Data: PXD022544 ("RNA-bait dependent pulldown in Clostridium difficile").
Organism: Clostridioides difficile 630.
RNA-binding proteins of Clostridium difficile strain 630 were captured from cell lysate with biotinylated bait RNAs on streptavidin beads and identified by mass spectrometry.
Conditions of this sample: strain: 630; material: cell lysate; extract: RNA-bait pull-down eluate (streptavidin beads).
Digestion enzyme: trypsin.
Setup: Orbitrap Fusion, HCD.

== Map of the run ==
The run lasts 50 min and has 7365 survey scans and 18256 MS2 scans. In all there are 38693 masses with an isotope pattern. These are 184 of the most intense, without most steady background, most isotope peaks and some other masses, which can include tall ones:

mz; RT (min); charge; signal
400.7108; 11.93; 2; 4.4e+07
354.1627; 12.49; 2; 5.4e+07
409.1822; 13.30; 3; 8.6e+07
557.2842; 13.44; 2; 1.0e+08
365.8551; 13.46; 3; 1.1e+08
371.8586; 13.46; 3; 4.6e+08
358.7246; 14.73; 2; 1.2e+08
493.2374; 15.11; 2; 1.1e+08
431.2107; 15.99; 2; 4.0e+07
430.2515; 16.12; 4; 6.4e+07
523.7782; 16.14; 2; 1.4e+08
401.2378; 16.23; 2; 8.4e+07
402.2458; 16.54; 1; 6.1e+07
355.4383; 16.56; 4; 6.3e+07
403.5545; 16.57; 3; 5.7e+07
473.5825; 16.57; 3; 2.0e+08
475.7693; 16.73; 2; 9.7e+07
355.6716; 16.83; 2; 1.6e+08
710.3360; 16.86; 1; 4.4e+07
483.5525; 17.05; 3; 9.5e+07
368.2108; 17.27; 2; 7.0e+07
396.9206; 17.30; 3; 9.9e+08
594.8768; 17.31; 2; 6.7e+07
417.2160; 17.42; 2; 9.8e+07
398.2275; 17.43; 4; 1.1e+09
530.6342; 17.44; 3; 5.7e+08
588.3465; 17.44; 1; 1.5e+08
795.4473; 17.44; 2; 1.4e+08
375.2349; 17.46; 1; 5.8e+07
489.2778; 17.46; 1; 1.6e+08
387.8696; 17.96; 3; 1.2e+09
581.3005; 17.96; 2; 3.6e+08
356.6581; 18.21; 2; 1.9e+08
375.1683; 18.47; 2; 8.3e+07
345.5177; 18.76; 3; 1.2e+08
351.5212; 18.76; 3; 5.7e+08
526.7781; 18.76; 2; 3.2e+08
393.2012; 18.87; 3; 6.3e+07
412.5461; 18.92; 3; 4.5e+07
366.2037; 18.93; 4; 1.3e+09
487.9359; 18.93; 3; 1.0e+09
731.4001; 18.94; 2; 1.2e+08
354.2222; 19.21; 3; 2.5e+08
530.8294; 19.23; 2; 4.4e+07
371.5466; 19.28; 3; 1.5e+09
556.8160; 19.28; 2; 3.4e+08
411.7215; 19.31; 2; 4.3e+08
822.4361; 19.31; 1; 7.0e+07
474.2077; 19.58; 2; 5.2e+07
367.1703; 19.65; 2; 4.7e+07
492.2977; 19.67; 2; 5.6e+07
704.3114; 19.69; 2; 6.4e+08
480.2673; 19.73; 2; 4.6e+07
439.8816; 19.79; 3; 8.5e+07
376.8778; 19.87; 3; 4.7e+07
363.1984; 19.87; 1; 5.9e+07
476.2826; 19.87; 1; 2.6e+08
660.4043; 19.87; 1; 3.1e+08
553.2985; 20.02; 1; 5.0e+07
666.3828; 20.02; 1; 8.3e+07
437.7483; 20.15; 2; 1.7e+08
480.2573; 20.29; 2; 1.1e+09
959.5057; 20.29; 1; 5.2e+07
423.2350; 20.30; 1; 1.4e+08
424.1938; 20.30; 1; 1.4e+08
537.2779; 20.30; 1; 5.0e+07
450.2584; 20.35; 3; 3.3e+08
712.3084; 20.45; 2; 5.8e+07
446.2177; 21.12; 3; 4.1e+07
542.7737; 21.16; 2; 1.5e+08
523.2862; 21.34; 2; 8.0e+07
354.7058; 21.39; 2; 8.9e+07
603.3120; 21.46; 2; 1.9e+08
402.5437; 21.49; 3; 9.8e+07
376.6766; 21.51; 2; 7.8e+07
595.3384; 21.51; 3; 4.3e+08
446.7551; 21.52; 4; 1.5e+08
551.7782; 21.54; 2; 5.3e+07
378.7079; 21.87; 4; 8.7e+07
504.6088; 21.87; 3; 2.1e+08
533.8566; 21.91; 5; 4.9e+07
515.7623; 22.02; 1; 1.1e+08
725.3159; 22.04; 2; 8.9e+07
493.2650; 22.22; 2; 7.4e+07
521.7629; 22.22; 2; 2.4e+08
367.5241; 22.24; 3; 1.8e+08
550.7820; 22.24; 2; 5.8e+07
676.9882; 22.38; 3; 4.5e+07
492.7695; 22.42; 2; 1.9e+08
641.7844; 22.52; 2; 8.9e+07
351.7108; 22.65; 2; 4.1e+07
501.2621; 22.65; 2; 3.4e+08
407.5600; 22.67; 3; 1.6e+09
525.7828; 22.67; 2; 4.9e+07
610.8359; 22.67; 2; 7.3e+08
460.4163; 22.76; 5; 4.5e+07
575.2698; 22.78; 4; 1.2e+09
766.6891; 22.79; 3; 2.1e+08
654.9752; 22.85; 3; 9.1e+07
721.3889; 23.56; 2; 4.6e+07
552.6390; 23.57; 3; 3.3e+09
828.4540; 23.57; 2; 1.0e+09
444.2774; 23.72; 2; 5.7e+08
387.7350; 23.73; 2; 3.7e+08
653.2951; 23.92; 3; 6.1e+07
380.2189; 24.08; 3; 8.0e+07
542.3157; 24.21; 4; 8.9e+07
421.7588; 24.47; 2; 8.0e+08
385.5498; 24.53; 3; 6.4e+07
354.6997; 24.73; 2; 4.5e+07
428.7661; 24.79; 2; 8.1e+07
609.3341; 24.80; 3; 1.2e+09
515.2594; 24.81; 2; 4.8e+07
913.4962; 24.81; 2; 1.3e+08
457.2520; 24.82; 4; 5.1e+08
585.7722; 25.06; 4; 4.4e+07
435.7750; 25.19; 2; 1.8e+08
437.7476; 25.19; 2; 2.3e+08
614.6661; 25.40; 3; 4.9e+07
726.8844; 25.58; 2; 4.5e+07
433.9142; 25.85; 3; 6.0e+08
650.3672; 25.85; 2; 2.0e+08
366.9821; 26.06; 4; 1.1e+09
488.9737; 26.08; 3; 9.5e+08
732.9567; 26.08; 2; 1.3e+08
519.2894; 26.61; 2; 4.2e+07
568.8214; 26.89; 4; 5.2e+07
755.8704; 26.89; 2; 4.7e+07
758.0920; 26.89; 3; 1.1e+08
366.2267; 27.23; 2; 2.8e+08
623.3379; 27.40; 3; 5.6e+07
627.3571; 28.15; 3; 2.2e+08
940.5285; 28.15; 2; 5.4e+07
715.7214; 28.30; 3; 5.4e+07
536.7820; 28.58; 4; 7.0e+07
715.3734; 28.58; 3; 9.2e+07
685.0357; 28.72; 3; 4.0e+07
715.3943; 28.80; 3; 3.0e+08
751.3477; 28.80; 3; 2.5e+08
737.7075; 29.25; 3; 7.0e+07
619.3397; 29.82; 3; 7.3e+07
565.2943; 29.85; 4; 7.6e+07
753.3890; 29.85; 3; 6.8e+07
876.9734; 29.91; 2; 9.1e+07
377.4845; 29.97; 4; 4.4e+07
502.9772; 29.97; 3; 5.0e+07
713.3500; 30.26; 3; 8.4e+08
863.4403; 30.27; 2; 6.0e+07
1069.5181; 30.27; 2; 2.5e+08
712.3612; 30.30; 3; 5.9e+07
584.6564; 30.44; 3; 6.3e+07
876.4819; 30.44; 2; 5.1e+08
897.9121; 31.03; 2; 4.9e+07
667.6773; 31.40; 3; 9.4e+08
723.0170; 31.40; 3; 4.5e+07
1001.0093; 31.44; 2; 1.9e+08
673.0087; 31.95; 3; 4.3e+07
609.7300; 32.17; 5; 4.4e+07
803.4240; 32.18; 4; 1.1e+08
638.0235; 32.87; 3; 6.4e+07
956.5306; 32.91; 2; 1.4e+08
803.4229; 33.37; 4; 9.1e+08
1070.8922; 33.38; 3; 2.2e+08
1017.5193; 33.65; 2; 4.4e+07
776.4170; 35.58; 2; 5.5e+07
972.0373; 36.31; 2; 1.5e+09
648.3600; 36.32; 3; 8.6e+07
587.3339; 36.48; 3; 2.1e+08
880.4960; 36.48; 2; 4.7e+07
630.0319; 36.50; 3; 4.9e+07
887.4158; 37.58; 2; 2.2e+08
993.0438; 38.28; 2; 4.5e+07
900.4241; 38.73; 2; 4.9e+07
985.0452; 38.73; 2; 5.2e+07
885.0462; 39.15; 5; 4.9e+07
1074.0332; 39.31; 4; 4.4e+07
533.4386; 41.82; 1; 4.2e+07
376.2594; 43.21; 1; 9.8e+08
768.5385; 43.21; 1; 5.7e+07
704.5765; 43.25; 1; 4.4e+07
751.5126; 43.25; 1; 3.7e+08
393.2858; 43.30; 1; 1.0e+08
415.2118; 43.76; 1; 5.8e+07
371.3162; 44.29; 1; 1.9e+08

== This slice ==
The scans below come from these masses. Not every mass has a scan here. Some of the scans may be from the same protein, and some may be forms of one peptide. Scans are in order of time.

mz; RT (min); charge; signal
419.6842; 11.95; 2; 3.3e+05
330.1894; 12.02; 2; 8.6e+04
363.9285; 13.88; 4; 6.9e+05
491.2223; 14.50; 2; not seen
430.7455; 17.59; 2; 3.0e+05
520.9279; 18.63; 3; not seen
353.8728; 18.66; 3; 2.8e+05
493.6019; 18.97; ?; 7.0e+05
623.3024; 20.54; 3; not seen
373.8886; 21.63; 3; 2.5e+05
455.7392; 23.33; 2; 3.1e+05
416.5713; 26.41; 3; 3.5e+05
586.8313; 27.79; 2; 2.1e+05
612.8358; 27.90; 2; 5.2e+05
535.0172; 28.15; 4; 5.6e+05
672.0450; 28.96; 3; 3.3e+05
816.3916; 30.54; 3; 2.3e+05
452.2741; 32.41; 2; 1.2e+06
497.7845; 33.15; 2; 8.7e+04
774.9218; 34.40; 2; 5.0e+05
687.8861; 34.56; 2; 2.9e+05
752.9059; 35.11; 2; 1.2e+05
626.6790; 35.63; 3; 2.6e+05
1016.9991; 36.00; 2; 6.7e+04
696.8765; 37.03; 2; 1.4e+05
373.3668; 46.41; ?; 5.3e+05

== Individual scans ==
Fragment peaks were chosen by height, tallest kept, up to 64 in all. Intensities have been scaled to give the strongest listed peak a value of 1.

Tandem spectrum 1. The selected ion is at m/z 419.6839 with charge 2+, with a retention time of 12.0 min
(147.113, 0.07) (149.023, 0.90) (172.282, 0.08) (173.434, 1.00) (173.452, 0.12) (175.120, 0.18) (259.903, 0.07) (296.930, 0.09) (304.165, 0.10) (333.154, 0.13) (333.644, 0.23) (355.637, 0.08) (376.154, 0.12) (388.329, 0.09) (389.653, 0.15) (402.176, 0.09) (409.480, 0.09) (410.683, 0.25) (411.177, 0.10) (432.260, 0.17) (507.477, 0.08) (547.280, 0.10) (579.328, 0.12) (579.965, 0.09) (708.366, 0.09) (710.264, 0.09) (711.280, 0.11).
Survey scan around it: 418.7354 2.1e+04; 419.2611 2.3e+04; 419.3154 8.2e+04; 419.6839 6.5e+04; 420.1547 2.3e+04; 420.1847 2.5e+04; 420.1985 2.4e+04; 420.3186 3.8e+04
Assigned peaks: -
Top hit: unidentified

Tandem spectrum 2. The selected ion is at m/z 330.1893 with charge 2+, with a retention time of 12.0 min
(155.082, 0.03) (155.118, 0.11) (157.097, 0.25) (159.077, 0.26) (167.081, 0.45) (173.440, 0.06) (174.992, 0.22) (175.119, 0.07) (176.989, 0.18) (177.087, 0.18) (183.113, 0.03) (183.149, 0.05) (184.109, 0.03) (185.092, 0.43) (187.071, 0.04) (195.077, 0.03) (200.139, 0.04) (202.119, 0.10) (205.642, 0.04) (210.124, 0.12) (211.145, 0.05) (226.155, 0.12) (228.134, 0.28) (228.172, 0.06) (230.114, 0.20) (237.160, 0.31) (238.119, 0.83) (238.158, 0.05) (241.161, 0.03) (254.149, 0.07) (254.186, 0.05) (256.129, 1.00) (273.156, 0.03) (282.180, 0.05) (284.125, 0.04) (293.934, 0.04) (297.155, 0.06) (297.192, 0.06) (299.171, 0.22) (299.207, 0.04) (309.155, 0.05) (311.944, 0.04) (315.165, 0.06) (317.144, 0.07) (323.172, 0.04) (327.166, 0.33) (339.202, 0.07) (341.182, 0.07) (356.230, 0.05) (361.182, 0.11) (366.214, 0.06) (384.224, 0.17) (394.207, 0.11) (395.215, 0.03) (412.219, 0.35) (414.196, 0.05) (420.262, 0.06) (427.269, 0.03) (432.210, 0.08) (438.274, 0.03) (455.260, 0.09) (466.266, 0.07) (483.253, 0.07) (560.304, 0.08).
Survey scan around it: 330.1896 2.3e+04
Assigned peaks: -
Top hit: unidentified

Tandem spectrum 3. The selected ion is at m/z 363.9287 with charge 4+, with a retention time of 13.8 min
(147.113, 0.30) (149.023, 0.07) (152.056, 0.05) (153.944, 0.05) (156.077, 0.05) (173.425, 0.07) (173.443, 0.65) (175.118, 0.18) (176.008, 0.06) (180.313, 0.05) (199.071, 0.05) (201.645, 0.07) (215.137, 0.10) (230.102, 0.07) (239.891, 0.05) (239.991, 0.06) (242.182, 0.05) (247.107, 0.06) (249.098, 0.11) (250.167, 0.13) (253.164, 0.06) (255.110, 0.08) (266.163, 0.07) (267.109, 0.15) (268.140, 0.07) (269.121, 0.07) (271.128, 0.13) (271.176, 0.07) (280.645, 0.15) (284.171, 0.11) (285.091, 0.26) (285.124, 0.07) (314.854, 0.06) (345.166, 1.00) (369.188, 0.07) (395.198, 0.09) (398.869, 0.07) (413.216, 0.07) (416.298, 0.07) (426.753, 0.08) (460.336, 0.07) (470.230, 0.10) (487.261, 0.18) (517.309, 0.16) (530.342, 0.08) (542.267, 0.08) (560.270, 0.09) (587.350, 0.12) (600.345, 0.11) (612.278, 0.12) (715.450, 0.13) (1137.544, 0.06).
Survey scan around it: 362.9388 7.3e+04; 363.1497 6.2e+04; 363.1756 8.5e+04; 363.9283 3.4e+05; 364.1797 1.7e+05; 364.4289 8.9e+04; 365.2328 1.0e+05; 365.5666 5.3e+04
Assigned peaks: -
Top hit: no reliable match

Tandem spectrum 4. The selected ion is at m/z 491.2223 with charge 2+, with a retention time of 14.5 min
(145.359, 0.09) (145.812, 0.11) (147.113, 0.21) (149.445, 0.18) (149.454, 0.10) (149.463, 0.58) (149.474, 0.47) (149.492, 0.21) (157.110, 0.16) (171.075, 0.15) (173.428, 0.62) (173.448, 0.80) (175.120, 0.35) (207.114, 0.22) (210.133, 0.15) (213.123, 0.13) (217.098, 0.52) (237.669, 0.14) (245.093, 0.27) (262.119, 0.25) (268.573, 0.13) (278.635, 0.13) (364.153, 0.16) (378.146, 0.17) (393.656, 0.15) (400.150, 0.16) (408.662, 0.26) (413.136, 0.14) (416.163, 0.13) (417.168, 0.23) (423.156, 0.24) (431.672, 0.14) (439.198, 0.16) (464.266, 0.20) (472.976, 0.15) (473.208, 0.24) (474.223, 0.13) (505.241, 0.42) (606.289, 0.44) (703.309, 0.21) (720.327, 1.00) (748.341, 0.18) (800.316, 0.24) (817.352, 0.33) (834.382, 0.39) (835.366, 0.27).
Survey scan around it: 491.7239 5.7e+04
Assigned peaks: 157.11 (y_1-H2O) | 175.12 (y_1) | 245.09 (b_2-NH3) | 262.12 (b_2) | 505.24 (y_4) | 606.29 (y_5) | 703.31 (y_6-NH3) | 720.33 (y_6) | 817.35 (y_7-NH3) | 834.38 (y_7)
Top hit: FNNTSNER
P(correct): 0.95
Other candidates: none found

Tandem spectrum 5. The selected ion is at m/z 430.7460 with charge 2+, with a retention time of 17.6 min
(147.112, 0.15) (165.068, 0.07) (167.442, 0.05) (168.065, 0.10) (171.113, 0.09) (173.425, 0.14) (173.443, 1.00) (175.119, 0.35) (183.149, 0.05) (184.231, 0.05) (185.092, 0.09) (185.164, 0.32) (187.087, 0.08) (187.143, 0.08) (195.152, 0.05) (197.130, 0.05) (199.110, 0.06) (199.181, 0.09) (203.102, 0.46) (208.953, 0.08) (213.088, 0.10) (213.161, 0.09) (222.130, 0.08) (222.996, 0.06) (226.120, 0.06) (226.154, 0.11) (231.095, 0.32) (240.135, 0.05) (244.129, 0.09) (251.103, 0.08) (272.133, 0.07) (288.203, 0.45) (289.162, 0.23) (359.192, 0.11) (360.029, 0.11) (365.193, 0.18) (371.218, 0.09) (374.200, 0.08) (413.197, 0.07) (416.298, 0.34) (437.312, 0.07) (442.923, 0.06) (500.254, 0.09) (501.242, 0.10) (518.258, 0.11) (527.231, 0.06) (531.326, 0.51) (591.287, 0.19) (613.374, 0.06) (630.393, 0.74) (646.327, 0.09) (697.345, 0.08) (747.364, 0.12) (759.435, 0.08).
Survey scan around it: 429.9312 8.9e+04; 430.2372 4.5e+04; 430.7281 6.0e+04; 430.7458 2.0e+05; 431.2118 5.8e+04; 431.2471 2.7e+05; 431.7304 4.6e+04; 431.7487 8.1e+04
Assigned peaks: 175.12 (y_1) | 203.10 (a_2) | 213.09 (b_2-H2O) | 231.10 (b_2) | 244.13 (internal DK) | 288.20 (y_2) | 371.22 (y_6-H2O^2) | 416.30 (y_3) | 531.33 (y_4) | 630.39 (y_5) | 759.44 (y_6)
Top hit: TEVDKLR
P(correct): 0.99
Other candidates: none found

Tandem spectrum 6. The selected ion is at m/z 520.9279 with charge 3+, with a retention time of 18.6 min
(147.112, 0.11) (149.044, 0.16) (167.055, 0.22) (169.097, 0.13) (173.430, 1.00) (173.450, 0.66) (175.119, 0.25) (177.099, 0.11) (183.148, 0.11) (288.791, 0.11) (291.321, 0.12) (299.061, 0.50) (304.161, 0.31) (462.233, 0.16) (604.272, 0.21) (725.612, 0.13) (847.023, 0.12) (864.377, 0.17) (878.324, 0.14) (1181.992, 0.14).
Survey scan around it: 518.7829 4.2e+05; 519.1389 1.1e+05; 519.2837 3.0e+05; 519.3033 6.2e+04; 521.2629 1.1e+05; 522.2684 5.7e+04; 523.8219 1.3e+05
Assigned peaks: 169.10 (b_2) | 175.12 (y_1) | 304.16 (y_2) | 604.27 (y_5) | 864.38 (y_7)
Top hit: APITKGEPYQGDER
P(correct): 0.90
Other candidates: none found

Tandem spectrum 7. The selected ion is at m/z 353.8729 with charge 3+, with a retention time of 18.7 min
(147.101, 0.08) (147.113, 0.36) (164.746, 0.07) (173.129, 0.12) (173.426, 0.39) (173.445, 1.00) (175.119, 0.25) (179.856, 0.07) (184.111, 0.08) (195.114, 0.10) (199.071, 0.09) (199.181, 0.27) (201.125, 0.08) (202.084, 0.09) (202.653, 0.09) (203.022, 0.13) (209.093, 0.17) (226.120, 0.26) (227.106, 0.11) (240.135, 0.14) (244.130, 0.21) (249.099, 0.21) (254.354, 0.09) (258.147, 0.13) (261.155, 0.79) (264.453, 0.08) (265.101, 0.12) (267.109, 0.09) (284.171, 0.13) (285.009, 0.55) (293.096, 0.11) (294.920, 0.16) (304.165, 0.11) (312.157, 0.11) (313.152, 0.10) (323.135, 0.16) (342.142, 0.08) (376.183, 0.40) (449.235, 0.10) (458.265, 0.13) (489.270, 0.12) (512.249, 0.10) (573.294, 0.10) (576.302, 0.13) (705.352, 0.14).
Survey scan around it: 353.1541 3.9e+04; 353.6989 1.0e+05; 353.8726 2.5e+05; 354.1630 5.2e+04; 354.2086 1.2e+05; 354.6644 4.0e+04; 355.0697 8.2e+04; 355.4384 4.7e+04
Assigned peaks: 147.11 (y_1) | 173.13 (a_2) | 195.11 (y_3^2) | 201.13 (b_2) | 240.14 (b_3-H2O) | 244.13 (y_2-NH3) | 258.15 (b_3) | 261.16 (y_2)
Top hit: LSGRTRQNK
P(correct): 0.30
Other candidates: KILDTDINK, probability 0.20; none of these, probability 0.50
The fragments do not clearly separate these candidates.

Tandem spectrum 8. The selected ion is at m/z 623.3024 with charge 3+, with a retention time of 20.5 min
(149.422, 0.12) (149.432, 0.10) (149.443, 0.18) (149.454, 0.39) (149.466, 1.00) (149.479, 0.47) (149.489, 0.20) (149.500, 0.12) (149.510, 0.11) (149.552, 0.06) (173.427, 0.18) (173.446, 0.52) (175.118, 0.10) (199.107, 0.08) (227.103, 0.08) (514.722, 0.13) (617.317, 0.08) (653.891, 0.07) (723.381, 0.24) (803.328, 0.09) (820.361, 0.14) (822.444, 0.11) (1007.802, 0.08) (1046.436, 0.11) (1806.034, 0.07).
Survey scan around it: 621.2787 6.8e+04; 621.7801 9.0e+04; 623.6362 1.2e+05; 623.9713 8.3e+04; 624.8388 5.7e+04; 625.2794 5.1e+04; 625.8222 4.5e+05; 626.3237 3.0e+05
Assigned peaks: 175.12 (y_1) | 514.72 (b_9-H2O^2) | 723.38 (y_6) | 803.33 (b_7-NH3) | 820.36 (b_7) | 822.44 (y_7) | 1046.44 (b_9)
Top hit: QADREGYPEVGEAYKR
P(correct): 0.90
Other candidates: none found

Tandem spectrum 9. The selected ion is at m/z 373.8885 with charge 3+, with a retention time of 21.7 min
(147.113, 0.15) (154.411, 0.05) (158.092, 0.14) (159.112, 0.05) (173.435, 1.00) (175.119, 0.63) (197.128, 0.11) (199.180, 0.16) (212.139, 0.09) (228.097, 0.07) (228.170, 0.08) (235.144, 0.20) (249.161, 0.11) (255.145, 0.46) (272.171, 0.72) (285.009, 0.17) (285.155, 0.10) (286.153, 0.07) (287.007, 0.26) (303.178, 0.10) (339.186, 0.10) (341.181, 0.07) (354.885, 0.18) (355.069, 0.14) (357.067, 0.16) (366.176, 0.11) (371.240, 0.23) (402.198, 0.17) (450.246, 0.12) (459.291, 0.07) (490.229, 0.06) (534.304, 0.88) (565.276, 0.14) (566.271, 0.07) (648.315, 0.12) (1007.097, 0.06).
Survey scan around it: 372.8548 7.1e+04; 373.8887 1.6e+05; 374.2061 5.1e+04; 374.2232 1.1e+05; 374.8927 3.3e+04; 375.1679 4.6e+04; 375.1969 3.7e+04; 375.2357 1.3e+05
Assigned peaks: 158.09 (y_1-NH3) | 175.12 (y_1) | 197.13 (internal VP) | 228.17 (b_2) | 255.15 (y_2-NH3) | 272.17 (y_2) | 371.24 (y_3) | 534.30 (y_4)
Top hit: VKGSTIYVPR
P(correct): 0.99
Other candidates: none found

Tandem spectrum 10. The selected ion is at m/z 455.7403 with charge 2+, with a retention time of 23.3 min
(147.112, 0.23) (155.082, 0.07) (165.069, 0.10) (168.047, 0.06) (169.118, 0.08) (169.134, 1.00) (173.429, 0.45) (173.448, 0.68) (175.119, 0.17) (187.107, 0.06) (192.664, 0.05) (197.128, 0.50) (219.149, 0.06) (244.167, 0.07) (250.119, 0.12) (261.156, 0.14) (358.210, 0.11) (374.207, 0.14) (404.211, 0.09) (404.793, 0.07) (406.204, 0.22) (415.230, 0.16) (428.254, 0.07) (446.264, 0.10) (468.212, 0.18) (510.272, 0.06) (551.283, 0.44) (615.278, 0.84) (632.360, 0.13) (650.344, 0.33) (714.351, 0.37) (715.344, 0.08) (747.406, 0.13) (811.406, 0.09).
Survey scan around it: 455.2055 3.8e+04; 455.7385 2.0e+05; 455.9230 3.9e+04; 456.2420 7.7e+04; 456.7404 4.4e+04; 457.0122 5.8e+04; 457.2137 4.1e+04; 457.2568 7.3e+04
Assigned peaks: 147.11 (y_1) | 169.13 (a_2) | 197.13 (b_2) | 374.21 (y_7-CH4SO^2) | 404.21 (y_4-CH4SO) | 406.20 (y_7^2) | 468.21 (y_4) | 551.28 (y_5-CH4SO) | 615.28 (y_5) | 714.35 (y_6) | 747.41 (y_7-CH4SO) | 811.41 (y_7)
Top hit: VPVFSM(+15.99)SK
P(correct): 0.99
Other candidates: none found

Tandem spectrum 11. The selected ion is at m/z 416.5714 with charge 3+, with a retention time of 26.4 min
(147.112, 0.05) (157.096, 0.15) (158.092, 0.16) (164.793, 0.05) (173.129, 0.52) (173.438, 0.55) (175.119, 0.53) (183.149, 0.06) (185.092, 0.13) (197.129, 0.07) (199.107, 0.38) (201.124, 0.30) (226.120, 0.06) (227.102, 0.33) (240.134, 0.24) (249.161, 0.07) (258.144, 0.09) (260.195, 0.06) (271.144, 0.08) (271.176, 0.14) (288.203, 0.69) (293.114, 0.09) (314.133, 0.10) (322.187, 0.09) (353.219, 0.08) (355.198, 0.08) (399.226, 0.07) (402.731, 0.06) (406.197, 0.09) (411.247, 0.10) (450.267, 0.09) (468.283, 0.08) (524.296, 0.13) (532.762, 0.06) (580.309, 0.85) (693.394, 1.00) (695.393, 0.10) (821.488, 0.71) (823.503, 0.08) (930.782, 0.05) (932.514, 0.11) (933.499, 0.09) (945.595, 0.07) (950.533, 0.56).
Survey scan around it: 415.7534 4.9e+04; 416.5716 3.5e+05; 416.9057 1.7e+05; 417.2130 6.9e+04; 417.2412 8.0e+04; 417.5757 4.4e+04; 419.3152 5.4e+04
Assigned peaks: 157.10 (internal SP-CO) | 158.09 (y_1-NH3) | 173.13 (a_2) | 175.12 (y_1) | 185.09 (internal SP) | 199.11 (internal PE-CO) | 201.12 (b_2) | 227.10 (internal PE) | 240.13 (internal EK-H2O) | 258.14 (internal EK) | 271.18 (y_2-NH3) | 288.20 (y_2) | 293.11 (internal YE) | 314.13 (internal SPE) | 355.20 (internal PEK) | 402.73 (y_6-NH3^2) | 406.20 (internal LYE) | 411.25 (y_6^2) | 468.28 (internal PEKL) | 524.30 (y_8^2) | 580.31 (y_4) | 693.39 (y_5) | 821.49 (y_6) | 932.51 (y_7-H2O) | 933.50 (y_7-NH3) | 950.53 (y_7)
Top hit: ISPEKLYELR
P(correct): 0.99
Other candidates: none found

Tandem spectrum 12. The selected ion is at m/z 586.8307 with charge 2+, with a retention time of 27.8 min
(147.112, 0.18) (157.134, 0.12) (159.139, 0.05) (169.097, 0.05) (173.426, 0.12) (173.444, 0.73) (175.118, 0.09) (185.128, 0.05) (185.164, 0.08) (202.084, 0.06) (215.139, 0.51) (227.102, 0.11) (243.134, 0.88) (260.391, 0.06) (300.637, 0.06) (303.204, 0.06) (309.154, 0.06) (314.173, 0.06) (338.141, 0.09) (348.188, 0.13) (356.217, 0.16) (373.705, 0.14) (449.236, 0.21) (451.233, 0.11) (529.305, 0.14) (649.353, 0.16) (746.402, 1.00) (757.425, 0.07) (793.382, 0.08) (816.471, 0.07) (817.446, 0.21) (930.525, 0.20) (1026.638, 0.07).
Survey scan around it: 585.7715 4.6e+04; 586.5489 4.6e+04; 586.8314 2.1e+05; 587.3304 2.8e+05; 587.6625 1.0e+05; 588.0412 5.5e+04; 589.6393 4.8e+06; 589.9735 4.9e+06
Assigned peaks: 147.11 (y_1) | 157.13 (internal LA-CO) | 169.10 (internal AP) | 185.13 (internal LA) | 202.08 (internal GGS) | 215.14 (a_2) | 243.13 (b_2) | 314.17 (internal ELA) | 348.19 (y_4) | 356.22 (b_3) | 373.71 (y_8^2) | 449.24 (y_5) | 649.35 (y_7) | 746.40 (y_8) | 817.45 (y_9) | 930.53 (y_10)
Top hit: LELAPSLTGGSK
P(correct): 0.99
Other candidates: none found

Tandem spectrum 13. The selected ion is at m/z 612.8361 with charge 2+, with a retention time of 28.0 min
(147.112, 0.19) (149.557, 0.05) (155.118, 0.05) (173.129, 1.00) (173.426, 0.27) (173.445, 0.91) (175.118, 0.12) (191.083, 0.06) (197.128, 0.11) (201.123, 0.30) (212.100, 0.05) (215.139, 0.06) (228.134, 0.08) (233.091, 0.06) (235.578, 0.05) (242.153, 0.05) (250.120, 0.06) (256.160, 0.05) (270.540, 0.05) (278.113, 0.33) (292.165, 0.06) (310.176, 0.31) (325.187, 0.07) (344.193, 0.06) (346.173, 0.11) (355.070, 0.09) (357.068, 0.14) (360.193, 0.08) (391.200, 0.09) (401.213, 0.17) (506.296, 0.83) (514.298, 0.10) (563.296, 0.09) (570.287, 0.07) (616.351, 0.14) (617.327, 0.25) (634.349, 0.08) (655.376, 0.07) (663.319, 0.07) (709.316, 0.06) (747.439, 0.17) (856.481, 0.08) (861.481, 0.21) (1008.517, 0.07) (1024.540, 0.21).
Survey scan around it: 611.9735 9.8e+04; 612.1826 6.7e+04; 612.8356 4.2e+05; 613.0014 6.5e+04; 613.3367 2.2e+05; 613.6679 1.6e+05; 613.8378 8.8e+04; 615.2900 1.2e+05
Assigned peaks: 147.11 (y_1) | 173.13 (a_2) | 197.13 (internal PV) | 201.12 (b_2) | 228.13 (internal NI) | 250.12 (internal YN-CO) | 278.11 (internal YN) | 292.17 (y_2-H2O) | 310.18 (y_2) | 325.19 (internal QPV) | 346.17 (b_3-H2O) | 360.19 (internal PVY) | 506.30 (y_4) | 617.33 (y_5-NH3) | 634.35 (y_5) | 747.44 (y_6) | 861.48 (y_7) | 1024.54 (y_8)
Top hit: SLYNIQPVYK
P(correct): 0.99
Other candidates: none found

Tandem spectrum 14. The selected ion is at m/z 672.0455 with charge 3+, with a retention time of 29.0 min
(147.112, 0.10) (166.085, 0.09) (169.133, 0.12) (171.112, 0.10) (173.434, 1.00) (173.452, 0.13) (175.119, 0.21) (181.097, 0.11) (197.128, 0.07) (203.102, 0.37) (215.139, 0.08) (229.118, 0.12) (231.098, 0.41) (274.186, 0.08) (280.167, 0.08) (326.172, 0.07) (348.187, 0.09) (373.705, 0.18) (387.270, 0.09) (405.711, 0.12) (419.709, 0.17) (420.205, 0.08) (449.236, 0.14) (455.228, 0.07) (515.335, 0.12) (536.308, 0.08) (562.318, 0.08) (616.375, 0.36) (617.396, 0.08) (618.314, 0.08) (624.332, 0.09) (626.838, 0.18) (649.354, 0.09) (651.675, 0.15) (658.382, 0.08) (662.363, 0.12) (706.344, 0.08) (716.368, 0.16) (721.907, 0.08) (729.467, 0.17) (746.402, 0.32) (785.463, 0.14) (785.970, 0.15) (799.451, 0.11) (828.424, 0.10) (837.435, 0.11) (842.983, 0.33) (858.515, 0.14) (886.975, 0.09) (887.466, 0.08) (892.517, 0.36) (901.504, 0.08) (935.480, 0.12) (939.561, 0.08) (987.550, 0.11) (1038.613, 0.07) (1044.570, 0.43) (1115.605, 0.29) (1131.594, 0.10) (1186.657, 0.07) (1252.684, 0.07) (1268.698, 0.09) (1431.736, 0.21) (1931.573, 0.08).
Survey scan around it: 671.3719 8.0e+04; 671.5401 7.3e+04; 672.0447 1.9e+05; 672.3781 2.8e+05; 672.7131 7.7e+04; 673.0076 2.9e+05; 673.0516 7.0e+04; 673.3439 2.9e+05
Against scan 12, this peptide measures about 841.47 Da heavier. Recurring here: that scan's y_1, y_4, y_5, y_7, y_8 and y_8^2.
Assigned peaks: 147.11 (y_1) | 166.09 (y_4-NH3^2) | 203.10 (a_2) | 231.10 (b_2) | 348.19 (y_4) | 373.71 (y_8^2) | 449.24 (y_5) | 562.32 (y_6) | 649.35 (y_7) | 746.40 (y_8) | 785.46 (y_15^2) | 785.97 (y_15^2 13C) | 842.98 (y_16^2) | 892.52 (y_17^2)
Top hit: TEVDKLRLELAPSLTGGSK
P(correct): 0.99
Other candidates: none found

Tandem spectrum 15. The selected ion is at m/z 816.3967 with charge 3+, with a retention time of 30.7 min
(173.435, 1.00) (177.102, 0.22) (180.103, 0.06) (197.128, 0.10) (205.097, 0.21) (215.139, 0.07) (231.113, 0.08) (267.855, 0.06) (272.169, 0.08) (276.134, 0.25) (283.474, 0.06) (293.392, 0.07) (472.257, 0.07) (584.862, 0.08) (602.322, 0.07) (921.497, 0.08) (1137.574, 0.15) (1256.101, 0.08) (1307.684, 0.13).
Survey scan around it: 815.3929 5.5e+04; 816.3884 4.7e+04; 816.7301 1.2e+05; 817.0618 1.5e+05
Assigned peaks: 177.10 (a_2) | 205.10 (b_2) | 276.13 (b_3) | 472.26 (b_5-CH4SO) | 921.50 (y_7) | 1137.57 (y_9) | 1307.68 (y_11)
Top hit: GFALM(+15.99)DDSSSIGLTDEEFQIKK
P(correct): 0.60
Other candidates: none of these, probability 0.40

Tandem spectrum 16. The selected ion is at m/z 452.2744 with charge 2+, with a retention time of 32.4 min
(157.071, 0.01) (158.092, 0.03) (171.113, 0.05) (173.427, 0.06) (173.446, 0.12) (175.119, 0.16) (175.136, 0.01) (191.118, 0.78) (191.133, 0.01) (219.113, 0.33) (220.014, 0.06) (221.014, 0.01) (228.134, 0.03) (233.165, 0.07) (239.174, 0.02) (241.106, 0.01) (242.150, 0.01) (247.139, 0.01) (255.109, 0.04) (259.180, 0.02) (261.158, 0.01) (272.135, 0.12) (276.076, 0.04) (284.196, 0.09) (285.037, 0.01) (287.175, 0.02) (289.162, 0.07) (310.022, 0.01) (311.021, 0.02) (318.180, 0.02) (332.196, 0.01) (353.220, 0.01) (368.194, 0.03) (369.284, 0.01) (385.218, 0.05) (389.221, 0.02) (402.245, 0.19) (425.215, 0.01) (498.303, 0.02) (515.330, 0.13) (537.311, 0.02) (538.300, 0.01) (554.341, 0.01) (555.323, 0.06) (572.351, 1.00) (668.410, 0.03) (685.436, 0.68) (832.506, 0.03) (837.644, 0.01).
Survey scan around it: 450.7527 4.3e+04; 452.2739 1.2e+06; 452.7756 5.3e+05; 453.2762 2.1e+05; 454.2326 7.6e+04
Assigned peaks: 158.09 (y_1-NH3) | 171.11 (internal LG) | 175.12 (y_1) | 191.12 (a_2) | 219.11 (b_2) | 228.13 (internal LN) | 233.17 (internal FL-CO) | 261.16 (internal FL) | 272.14 (y_2-NH3) | 284.20 (internal LGL) | 289.16 (y_2) | 318.18 (internal FLG) | 332.20 (b_3) | 385.22 (y_3-NH3) | 389.22 (b_4) | 402.25 (y_3) | 498.30 (y_4-NH3) | 515.33 (y_4) | 555.32 (y_5-NH3) | 572.35 (y_5) | 668.41 (y_6-NH3) | 685.44 (y_6) | 832.51 (y_7)
Top hit: AFLGLLNR
P(correct): 0.99
Other candidates: none found

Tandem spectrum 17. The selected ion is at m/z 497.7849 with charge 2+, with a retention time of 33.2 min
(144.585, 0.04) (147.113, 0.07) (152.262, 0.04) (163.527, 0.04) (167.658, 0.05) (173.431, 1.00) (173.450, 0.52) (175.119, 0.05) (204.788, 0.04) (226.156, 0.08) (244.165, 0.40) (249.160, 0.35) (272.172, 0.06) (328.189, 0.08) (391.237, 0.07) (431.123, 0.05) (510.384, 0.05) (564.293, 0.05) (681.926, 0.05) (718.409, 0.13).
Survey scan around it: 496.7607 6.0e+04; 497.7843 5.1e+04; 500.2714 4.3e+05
Assigned peaks: 147.11 (y_1) | 226.16 (y_2-H2O) | 244.17 (y_2) | 249.16 (a_2) | 328.19 (internal LDV) | 391.24 (y_3) | 718.41 (y_6)
Top hit: YILDVFPK
P(correct): 0.98
Other candidates: none found

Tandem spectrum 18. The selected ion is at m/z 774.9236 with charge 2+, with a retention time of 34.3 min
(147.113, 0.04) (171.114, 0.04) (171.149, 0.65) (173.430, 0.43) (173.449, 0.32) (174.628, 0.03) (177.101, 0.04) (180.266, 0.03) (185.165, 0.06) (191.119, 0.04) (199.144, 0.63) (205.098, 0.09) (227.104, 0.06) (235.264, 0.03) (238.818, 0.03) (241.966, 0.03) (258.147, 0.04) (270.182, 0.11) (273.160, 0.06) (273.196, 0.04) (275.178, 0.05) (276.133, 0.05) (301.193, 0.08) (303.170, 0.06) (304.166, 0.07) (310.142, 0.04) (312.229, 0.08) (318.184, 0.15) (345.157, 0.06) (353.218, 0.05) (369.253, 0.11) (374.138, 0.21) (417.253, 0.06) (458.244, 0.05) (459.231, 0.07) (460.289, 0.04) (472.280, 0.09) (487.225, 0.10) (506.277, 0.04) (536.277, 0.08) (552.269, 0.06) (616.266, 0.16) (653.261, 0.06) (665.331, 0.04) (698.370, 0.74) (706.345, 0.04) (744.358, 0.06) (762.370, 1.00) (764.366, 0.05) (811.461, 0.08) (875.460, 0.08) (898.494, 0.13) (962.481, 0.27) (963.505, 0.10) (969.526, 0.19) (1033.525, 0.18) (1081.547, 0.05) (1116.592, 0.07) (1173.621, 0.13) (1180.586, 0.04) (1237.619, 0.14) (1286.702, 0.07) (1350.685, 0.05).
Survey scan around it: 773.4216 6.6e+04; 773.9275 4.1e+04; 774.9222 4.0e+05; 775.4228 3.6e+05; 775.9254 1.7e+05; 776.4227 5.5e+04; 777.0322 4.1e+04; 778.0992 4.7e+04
Assigned peaks: 147.11 (y_1) | 171.11 (internal LG) | 171.15 (a_2) | 177.10 (internal GF-CO) | 199.14 (b_2) | 205.10 (internal GF) | 227.10 (internal PE) | 258.15 (y_2-H2O) | 270.18 (internal VLG) | 276.13 (internal GFA) | 312.23 (b_3) | 318.18 (internal LGF) | 369.25 (b_4) | 374.14 (internal PEM(+15.99)) | 417.25 (internal VLGF) | 472.28 (y_4-CH4SO) | 487.23 (internal IPEM(+15.99)) | 536.28 (y_4) | 616.27 (internal PEM(+15.99)LE) | 698.37 (y_6-CH4SO) | 744.36 (y_6-H2O) | 762.37 (y_6) | 811.46 (y_7-CH4SO) | 875.46 (y_7) | 898.49 (y_8-CH4SO) | 962.48 (y_8) | 969.53 (y_9-CH4SO) | 1033.53 (y_9) | 1116.59 (y_10-CH4SO) | 1173.62 (y_11-CH4SO) | 1180.59 (y_10) | 1237.62 (y_11) | 1286.70 (y_12-CH4SO) | 1350.69 (y_12)
Top hit: VVLGFASIPEM(+15.99)LEK
P(correct): 0.99
Other candidates: none found

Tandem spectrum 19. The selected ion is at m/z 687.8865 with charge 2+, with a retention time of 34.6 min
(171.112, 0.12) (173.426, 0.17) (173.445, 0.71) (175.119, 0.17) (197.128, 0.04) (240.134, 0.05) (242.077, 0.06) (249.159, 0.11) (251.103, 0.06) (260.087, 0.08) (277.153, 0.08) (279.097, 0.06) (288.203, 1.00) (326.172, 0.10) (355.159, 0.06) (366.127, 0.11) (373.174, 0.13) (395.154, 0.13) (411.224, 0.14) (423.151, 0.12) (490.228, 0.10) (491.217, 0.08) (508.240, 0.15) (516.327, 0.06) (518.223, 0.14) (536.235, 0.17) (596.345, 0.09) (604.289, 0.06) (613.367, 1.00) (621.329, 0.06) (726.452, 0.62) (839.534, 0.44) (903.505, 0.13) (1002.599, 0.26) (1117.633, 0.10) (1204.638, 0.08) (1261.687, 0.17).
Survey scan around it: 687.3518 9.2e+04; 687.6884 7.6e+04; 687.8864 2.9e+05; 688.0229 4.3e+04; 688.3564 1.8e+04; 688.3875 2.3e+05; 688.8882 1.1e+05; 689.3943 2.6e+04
Assigned peaks: 171.11 (b_2) | 175.12 (y_1) | 240.13 (b_3-H2O) | 242.08 (internal GSD-H2O) | 249.16 (internal YI-CO) | 251.10 (internal DY-CO) | 260.09 (internal GSD) | 277.15 (internal YI) | 279.10 (internal DY) | 288.20 (y_2) | 326.17 (internal PLD) | 355.16 (b_4-H2O) | 366.13 (internal SDY) | 373.17 (b_4) | 423.15 (internal GSDY) | 508.24 (a_5) | 518.22 (b_5-H2O) | 536.24 (b_5) | 596.35 (y_5-NH3) | 613.37 (y_5) | 726.45 (y_6) | 839.53 (y_7) | 1002.60 (y_8) | 1117.63 (y_9) | 1261.69 (y_11)
Top hit: IGSDYIIPLDIR
P(correct): 0.99
Other candidates: none found

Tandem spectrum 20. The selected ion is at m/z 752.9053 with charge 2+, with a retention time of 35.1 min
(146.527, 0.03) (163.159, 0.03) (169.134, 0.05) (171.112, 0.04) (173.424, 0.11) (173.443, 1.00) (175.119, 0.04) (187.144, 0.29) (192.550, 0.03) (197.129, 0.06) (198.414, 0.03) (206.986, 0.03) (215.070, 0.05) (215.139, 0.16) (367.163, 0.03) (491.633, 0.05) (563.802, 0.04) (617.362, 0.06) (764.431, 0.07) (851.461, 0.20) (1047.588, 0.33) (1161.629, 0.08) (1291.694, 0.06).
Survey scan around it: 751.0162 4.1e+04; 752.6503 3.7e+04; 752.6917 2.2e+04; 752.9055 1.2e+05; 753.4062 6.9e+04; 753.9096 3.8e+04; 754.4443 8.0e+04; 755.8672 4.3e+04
Assigned peaks: 175.12 (y_1) | 187.14 (a_2) | 197.13 (b_2-H2O) | 215.14 (b_2) | 617.36 (y_5) | 764.43 (y_6) | 851.46 (y_7) | 1047.59 (y_9) | 1161.63 (y_10)
Top hit: TLENPVSFSELLR
P(correct): 0.99
Other candidates: none found

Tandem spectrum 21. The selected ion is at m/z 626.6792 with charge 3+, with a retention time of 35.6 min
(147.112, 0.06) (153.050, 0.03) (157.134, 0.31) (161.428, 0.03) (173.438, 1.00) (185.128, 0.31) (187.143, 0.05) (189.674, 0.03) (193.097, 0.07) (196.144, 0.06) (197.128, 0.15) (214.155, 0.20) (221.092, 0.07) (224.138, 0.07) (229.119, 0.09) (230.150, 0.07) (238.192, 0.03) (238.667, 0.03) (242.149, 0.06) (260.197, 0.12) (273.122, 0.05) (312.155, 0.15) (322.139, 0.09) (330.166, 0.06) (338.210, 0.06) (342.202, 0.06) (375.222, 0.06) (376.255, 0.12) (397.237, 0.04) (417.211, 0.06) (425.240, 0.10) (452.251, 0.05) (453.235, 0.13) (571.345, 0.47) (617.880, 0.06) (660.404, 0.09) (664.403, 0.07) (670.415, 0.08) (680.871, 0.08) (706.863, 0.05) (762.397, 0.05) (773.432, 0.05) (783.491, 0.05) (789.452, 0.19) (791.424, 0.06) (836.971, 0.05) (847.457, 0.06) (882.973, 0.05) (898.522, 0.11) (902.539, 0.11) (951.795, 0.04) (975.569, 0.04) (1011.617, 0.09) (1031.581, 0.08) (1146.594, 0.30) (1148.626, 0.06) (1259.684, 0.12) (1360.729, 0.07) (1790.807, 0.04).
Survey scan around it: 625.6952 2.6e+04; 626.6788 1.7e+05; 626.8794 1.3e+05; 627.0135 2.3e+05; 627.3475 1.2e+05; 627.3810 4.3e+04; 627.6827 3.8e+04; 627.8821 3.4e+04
Assigned peaks: 147.11 (y_1) | 157.13 (a_2) | 185.13 (b_2) | 242.15 (internal ALG) | 312.16 (internal TLD-H2O) | 322.14 (internal GYT) | 330.17 (internal TLD) | 376.26 (y_3) | 660.40 (y_6) | 680.87 (y_12^2) | 762.40 (y_13^2) | 789.45 (y_7) | 847.46 (b_8) | 882.97 (y_16^2) | 902.54 (y_8) | 1031.58 (y_9) | 1146.59 (y_10) | 1259.68 (y_11) | 1360.73 (y_12)
Top hit: IALGYTLDEIENAVTKK
P(correct): 0.98
Other candidates: none found

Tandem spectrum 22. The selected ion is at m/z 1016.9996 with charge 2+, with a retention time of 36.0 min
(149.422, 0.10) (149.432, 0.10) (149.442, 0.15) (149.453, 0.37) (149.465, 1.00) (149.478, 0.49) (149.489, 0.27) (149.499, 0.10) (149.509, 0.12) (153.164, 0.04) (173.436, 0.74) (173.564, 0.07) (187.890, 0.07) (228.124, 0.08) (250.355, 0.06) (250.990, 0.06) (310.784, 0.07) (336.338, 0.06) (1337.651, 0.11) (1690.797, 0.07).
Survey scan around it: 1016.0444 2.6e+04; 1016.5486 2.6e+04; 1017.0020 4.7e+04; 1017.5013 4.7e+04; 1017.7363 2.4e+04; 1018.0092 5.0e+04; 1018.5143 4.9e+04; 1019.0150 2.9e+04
Assigned peaks: -
Top hit: not identified

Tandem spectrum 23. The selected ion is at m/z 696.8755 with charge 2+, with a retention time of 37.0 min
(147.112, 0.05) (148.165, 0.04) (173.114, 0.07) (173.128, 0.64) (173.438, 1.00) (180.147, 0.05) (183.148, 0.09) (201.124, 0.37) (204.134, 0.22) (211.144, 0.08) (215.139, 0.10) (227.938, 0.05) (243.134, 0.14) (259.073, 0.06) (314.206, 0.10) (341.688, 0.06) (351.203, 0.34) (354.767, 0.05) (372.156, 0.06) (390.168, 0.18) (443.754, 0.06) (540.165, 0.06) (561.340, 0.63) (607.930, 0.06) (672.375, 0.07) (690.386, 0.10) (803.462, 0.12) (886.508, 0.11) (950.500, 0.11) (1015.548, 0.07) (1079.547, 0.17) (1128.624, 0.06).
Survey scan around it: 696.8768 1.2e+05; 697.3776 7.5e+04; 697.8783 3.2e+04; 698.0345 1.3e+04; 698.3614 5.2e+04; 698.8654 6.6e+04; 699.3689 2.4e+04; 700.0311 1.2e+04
Assigned peaks: 147.11 (y_1) | 173.13 (a_2) | 183.15 (internal PI-CO) | 201.12 (b_2) | 204.13 (y_2) | 211.14 (internal PI) | 215.14 (internal LE-CO) | 243.13 (internal LE) | 314.21 (b_3) | 351.20 (y_3) | 372.16 (internal LEM(+15.99)-H2O) | 390.17 (internal LEM(+15.99)) | 561.34 (y_5) | 672.38 (y_6-H2O) | 690.39 (y_6) | 803.46 (y_7) | 886.51 (y_8-CH4SO) | 950.50 (y_8) | 1015.55 (y_9-CH4SO) | 1079.55 (y_9) | 1128.62 (y_10-CH4SO)
Top hit: SILEM(+15.99)LEPIFGK
P(correct): 0.99
Other candidates: none found

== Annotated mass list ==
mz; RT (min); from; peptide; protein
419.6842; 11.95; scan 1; unknown; -
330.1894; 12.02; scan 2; unknown; -
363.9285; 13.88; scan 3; unknown; -
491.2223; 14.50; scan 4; FNNTSNER; Amidohydrolase (Q183D9)
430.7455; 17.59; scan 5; TEVDKLR; fliF
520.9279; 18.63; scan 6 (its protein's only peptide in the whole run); APITKGEPYQGDER; ABC-type transport system, sugar-family extracellular solute-binding protein (Q182N7) (rests on one peptide)
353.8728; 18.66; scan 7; LSGRTRQNK (only a guess); tRNA-2-methylthio-N(6)-dimethylallyladenosine synthase (A0AAX3GUS4), if the peptide is right
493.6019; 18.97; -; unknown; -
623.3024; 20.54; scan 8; QADREGYPEVGEAYKR; a variant or close relative of Rubrerythrin (Q18C45)
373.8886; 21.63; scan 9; VKGSTIYVPR; fliF
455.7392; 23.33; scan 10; VPVFSM(+15.99)SK; carB1
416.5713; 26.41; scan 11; ISPEKLYELR; carB1
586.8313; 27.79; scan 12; LELAPSLTGGSK; fliF
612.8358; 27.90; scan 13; SLYNIQPVYK; carB1
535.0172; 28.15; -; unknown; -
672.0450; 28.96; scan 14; TEVDKLRLELAPSLTGGSK; fliF
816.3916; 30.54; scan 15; GFALM(+15.99)DDSSSIGLTDEEFQIKK (uncertain); fliF, if the peptide is right
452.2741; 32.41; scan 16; AFLGLLNR; Rubrerythrin (Q18C45)
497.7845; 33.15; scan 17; YILDVFPK; Transcriptional regulator, sigma-54-dependent (Q181W8)
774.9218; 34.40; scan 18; VVLGFASIPEM(+15.99)LEK; Amidohydrolase (Q183D9)
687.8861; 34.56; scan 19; IGSDYIIPLDIR; Transcriptional regulator, sigma-54-dependent (Q181W8)
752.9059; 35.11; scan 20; TLENPVSFSELLR; tRNA-2-methylthio-N(6)-dimethylallyladenosine synthase (A0AAX3GUS4)
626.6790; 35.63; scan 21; IALGYTLDEIENAVTKK; carB1
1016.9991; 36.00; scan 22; unknown; -
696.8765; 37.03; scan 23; SILEM(+15.99)LEPIFGK; fliF
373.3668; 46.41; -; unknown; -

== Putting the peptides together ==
- Scans 4 and 18: 2 peptides of Amidohydrolase (CD630_27050, Q183D9). These scans cover residues 179-186 and 287-300 of its 454 residues.
- Scans 5, 9, 12, 14 and 23: 5 peptides of Flagellar M-ring protein (fliF, Q18CY4). These scans cover residues 82-110 and 260-271 of its 516 residues. Scan 15 may belong here too.
- Scans 8 and 16: 2 peptides of Rubrerythrin (CD630_15240, Q18C45) or of its close relatives.
- Scans 10, 11, 13 and 21: 4 peptides of Carbamoyl phosphate synthase large chain (carB1, Q181J0). These scans cover residues 325-341, 504-523 and 888-895 of its 1068 residues.
- Scans 17 and 19: 2 peptides of Transcriptional regulator, sigma-54-dependent (CD630_23830, Q181W8). These scans cover residues 242-249 and 452-463 of its 663 residues.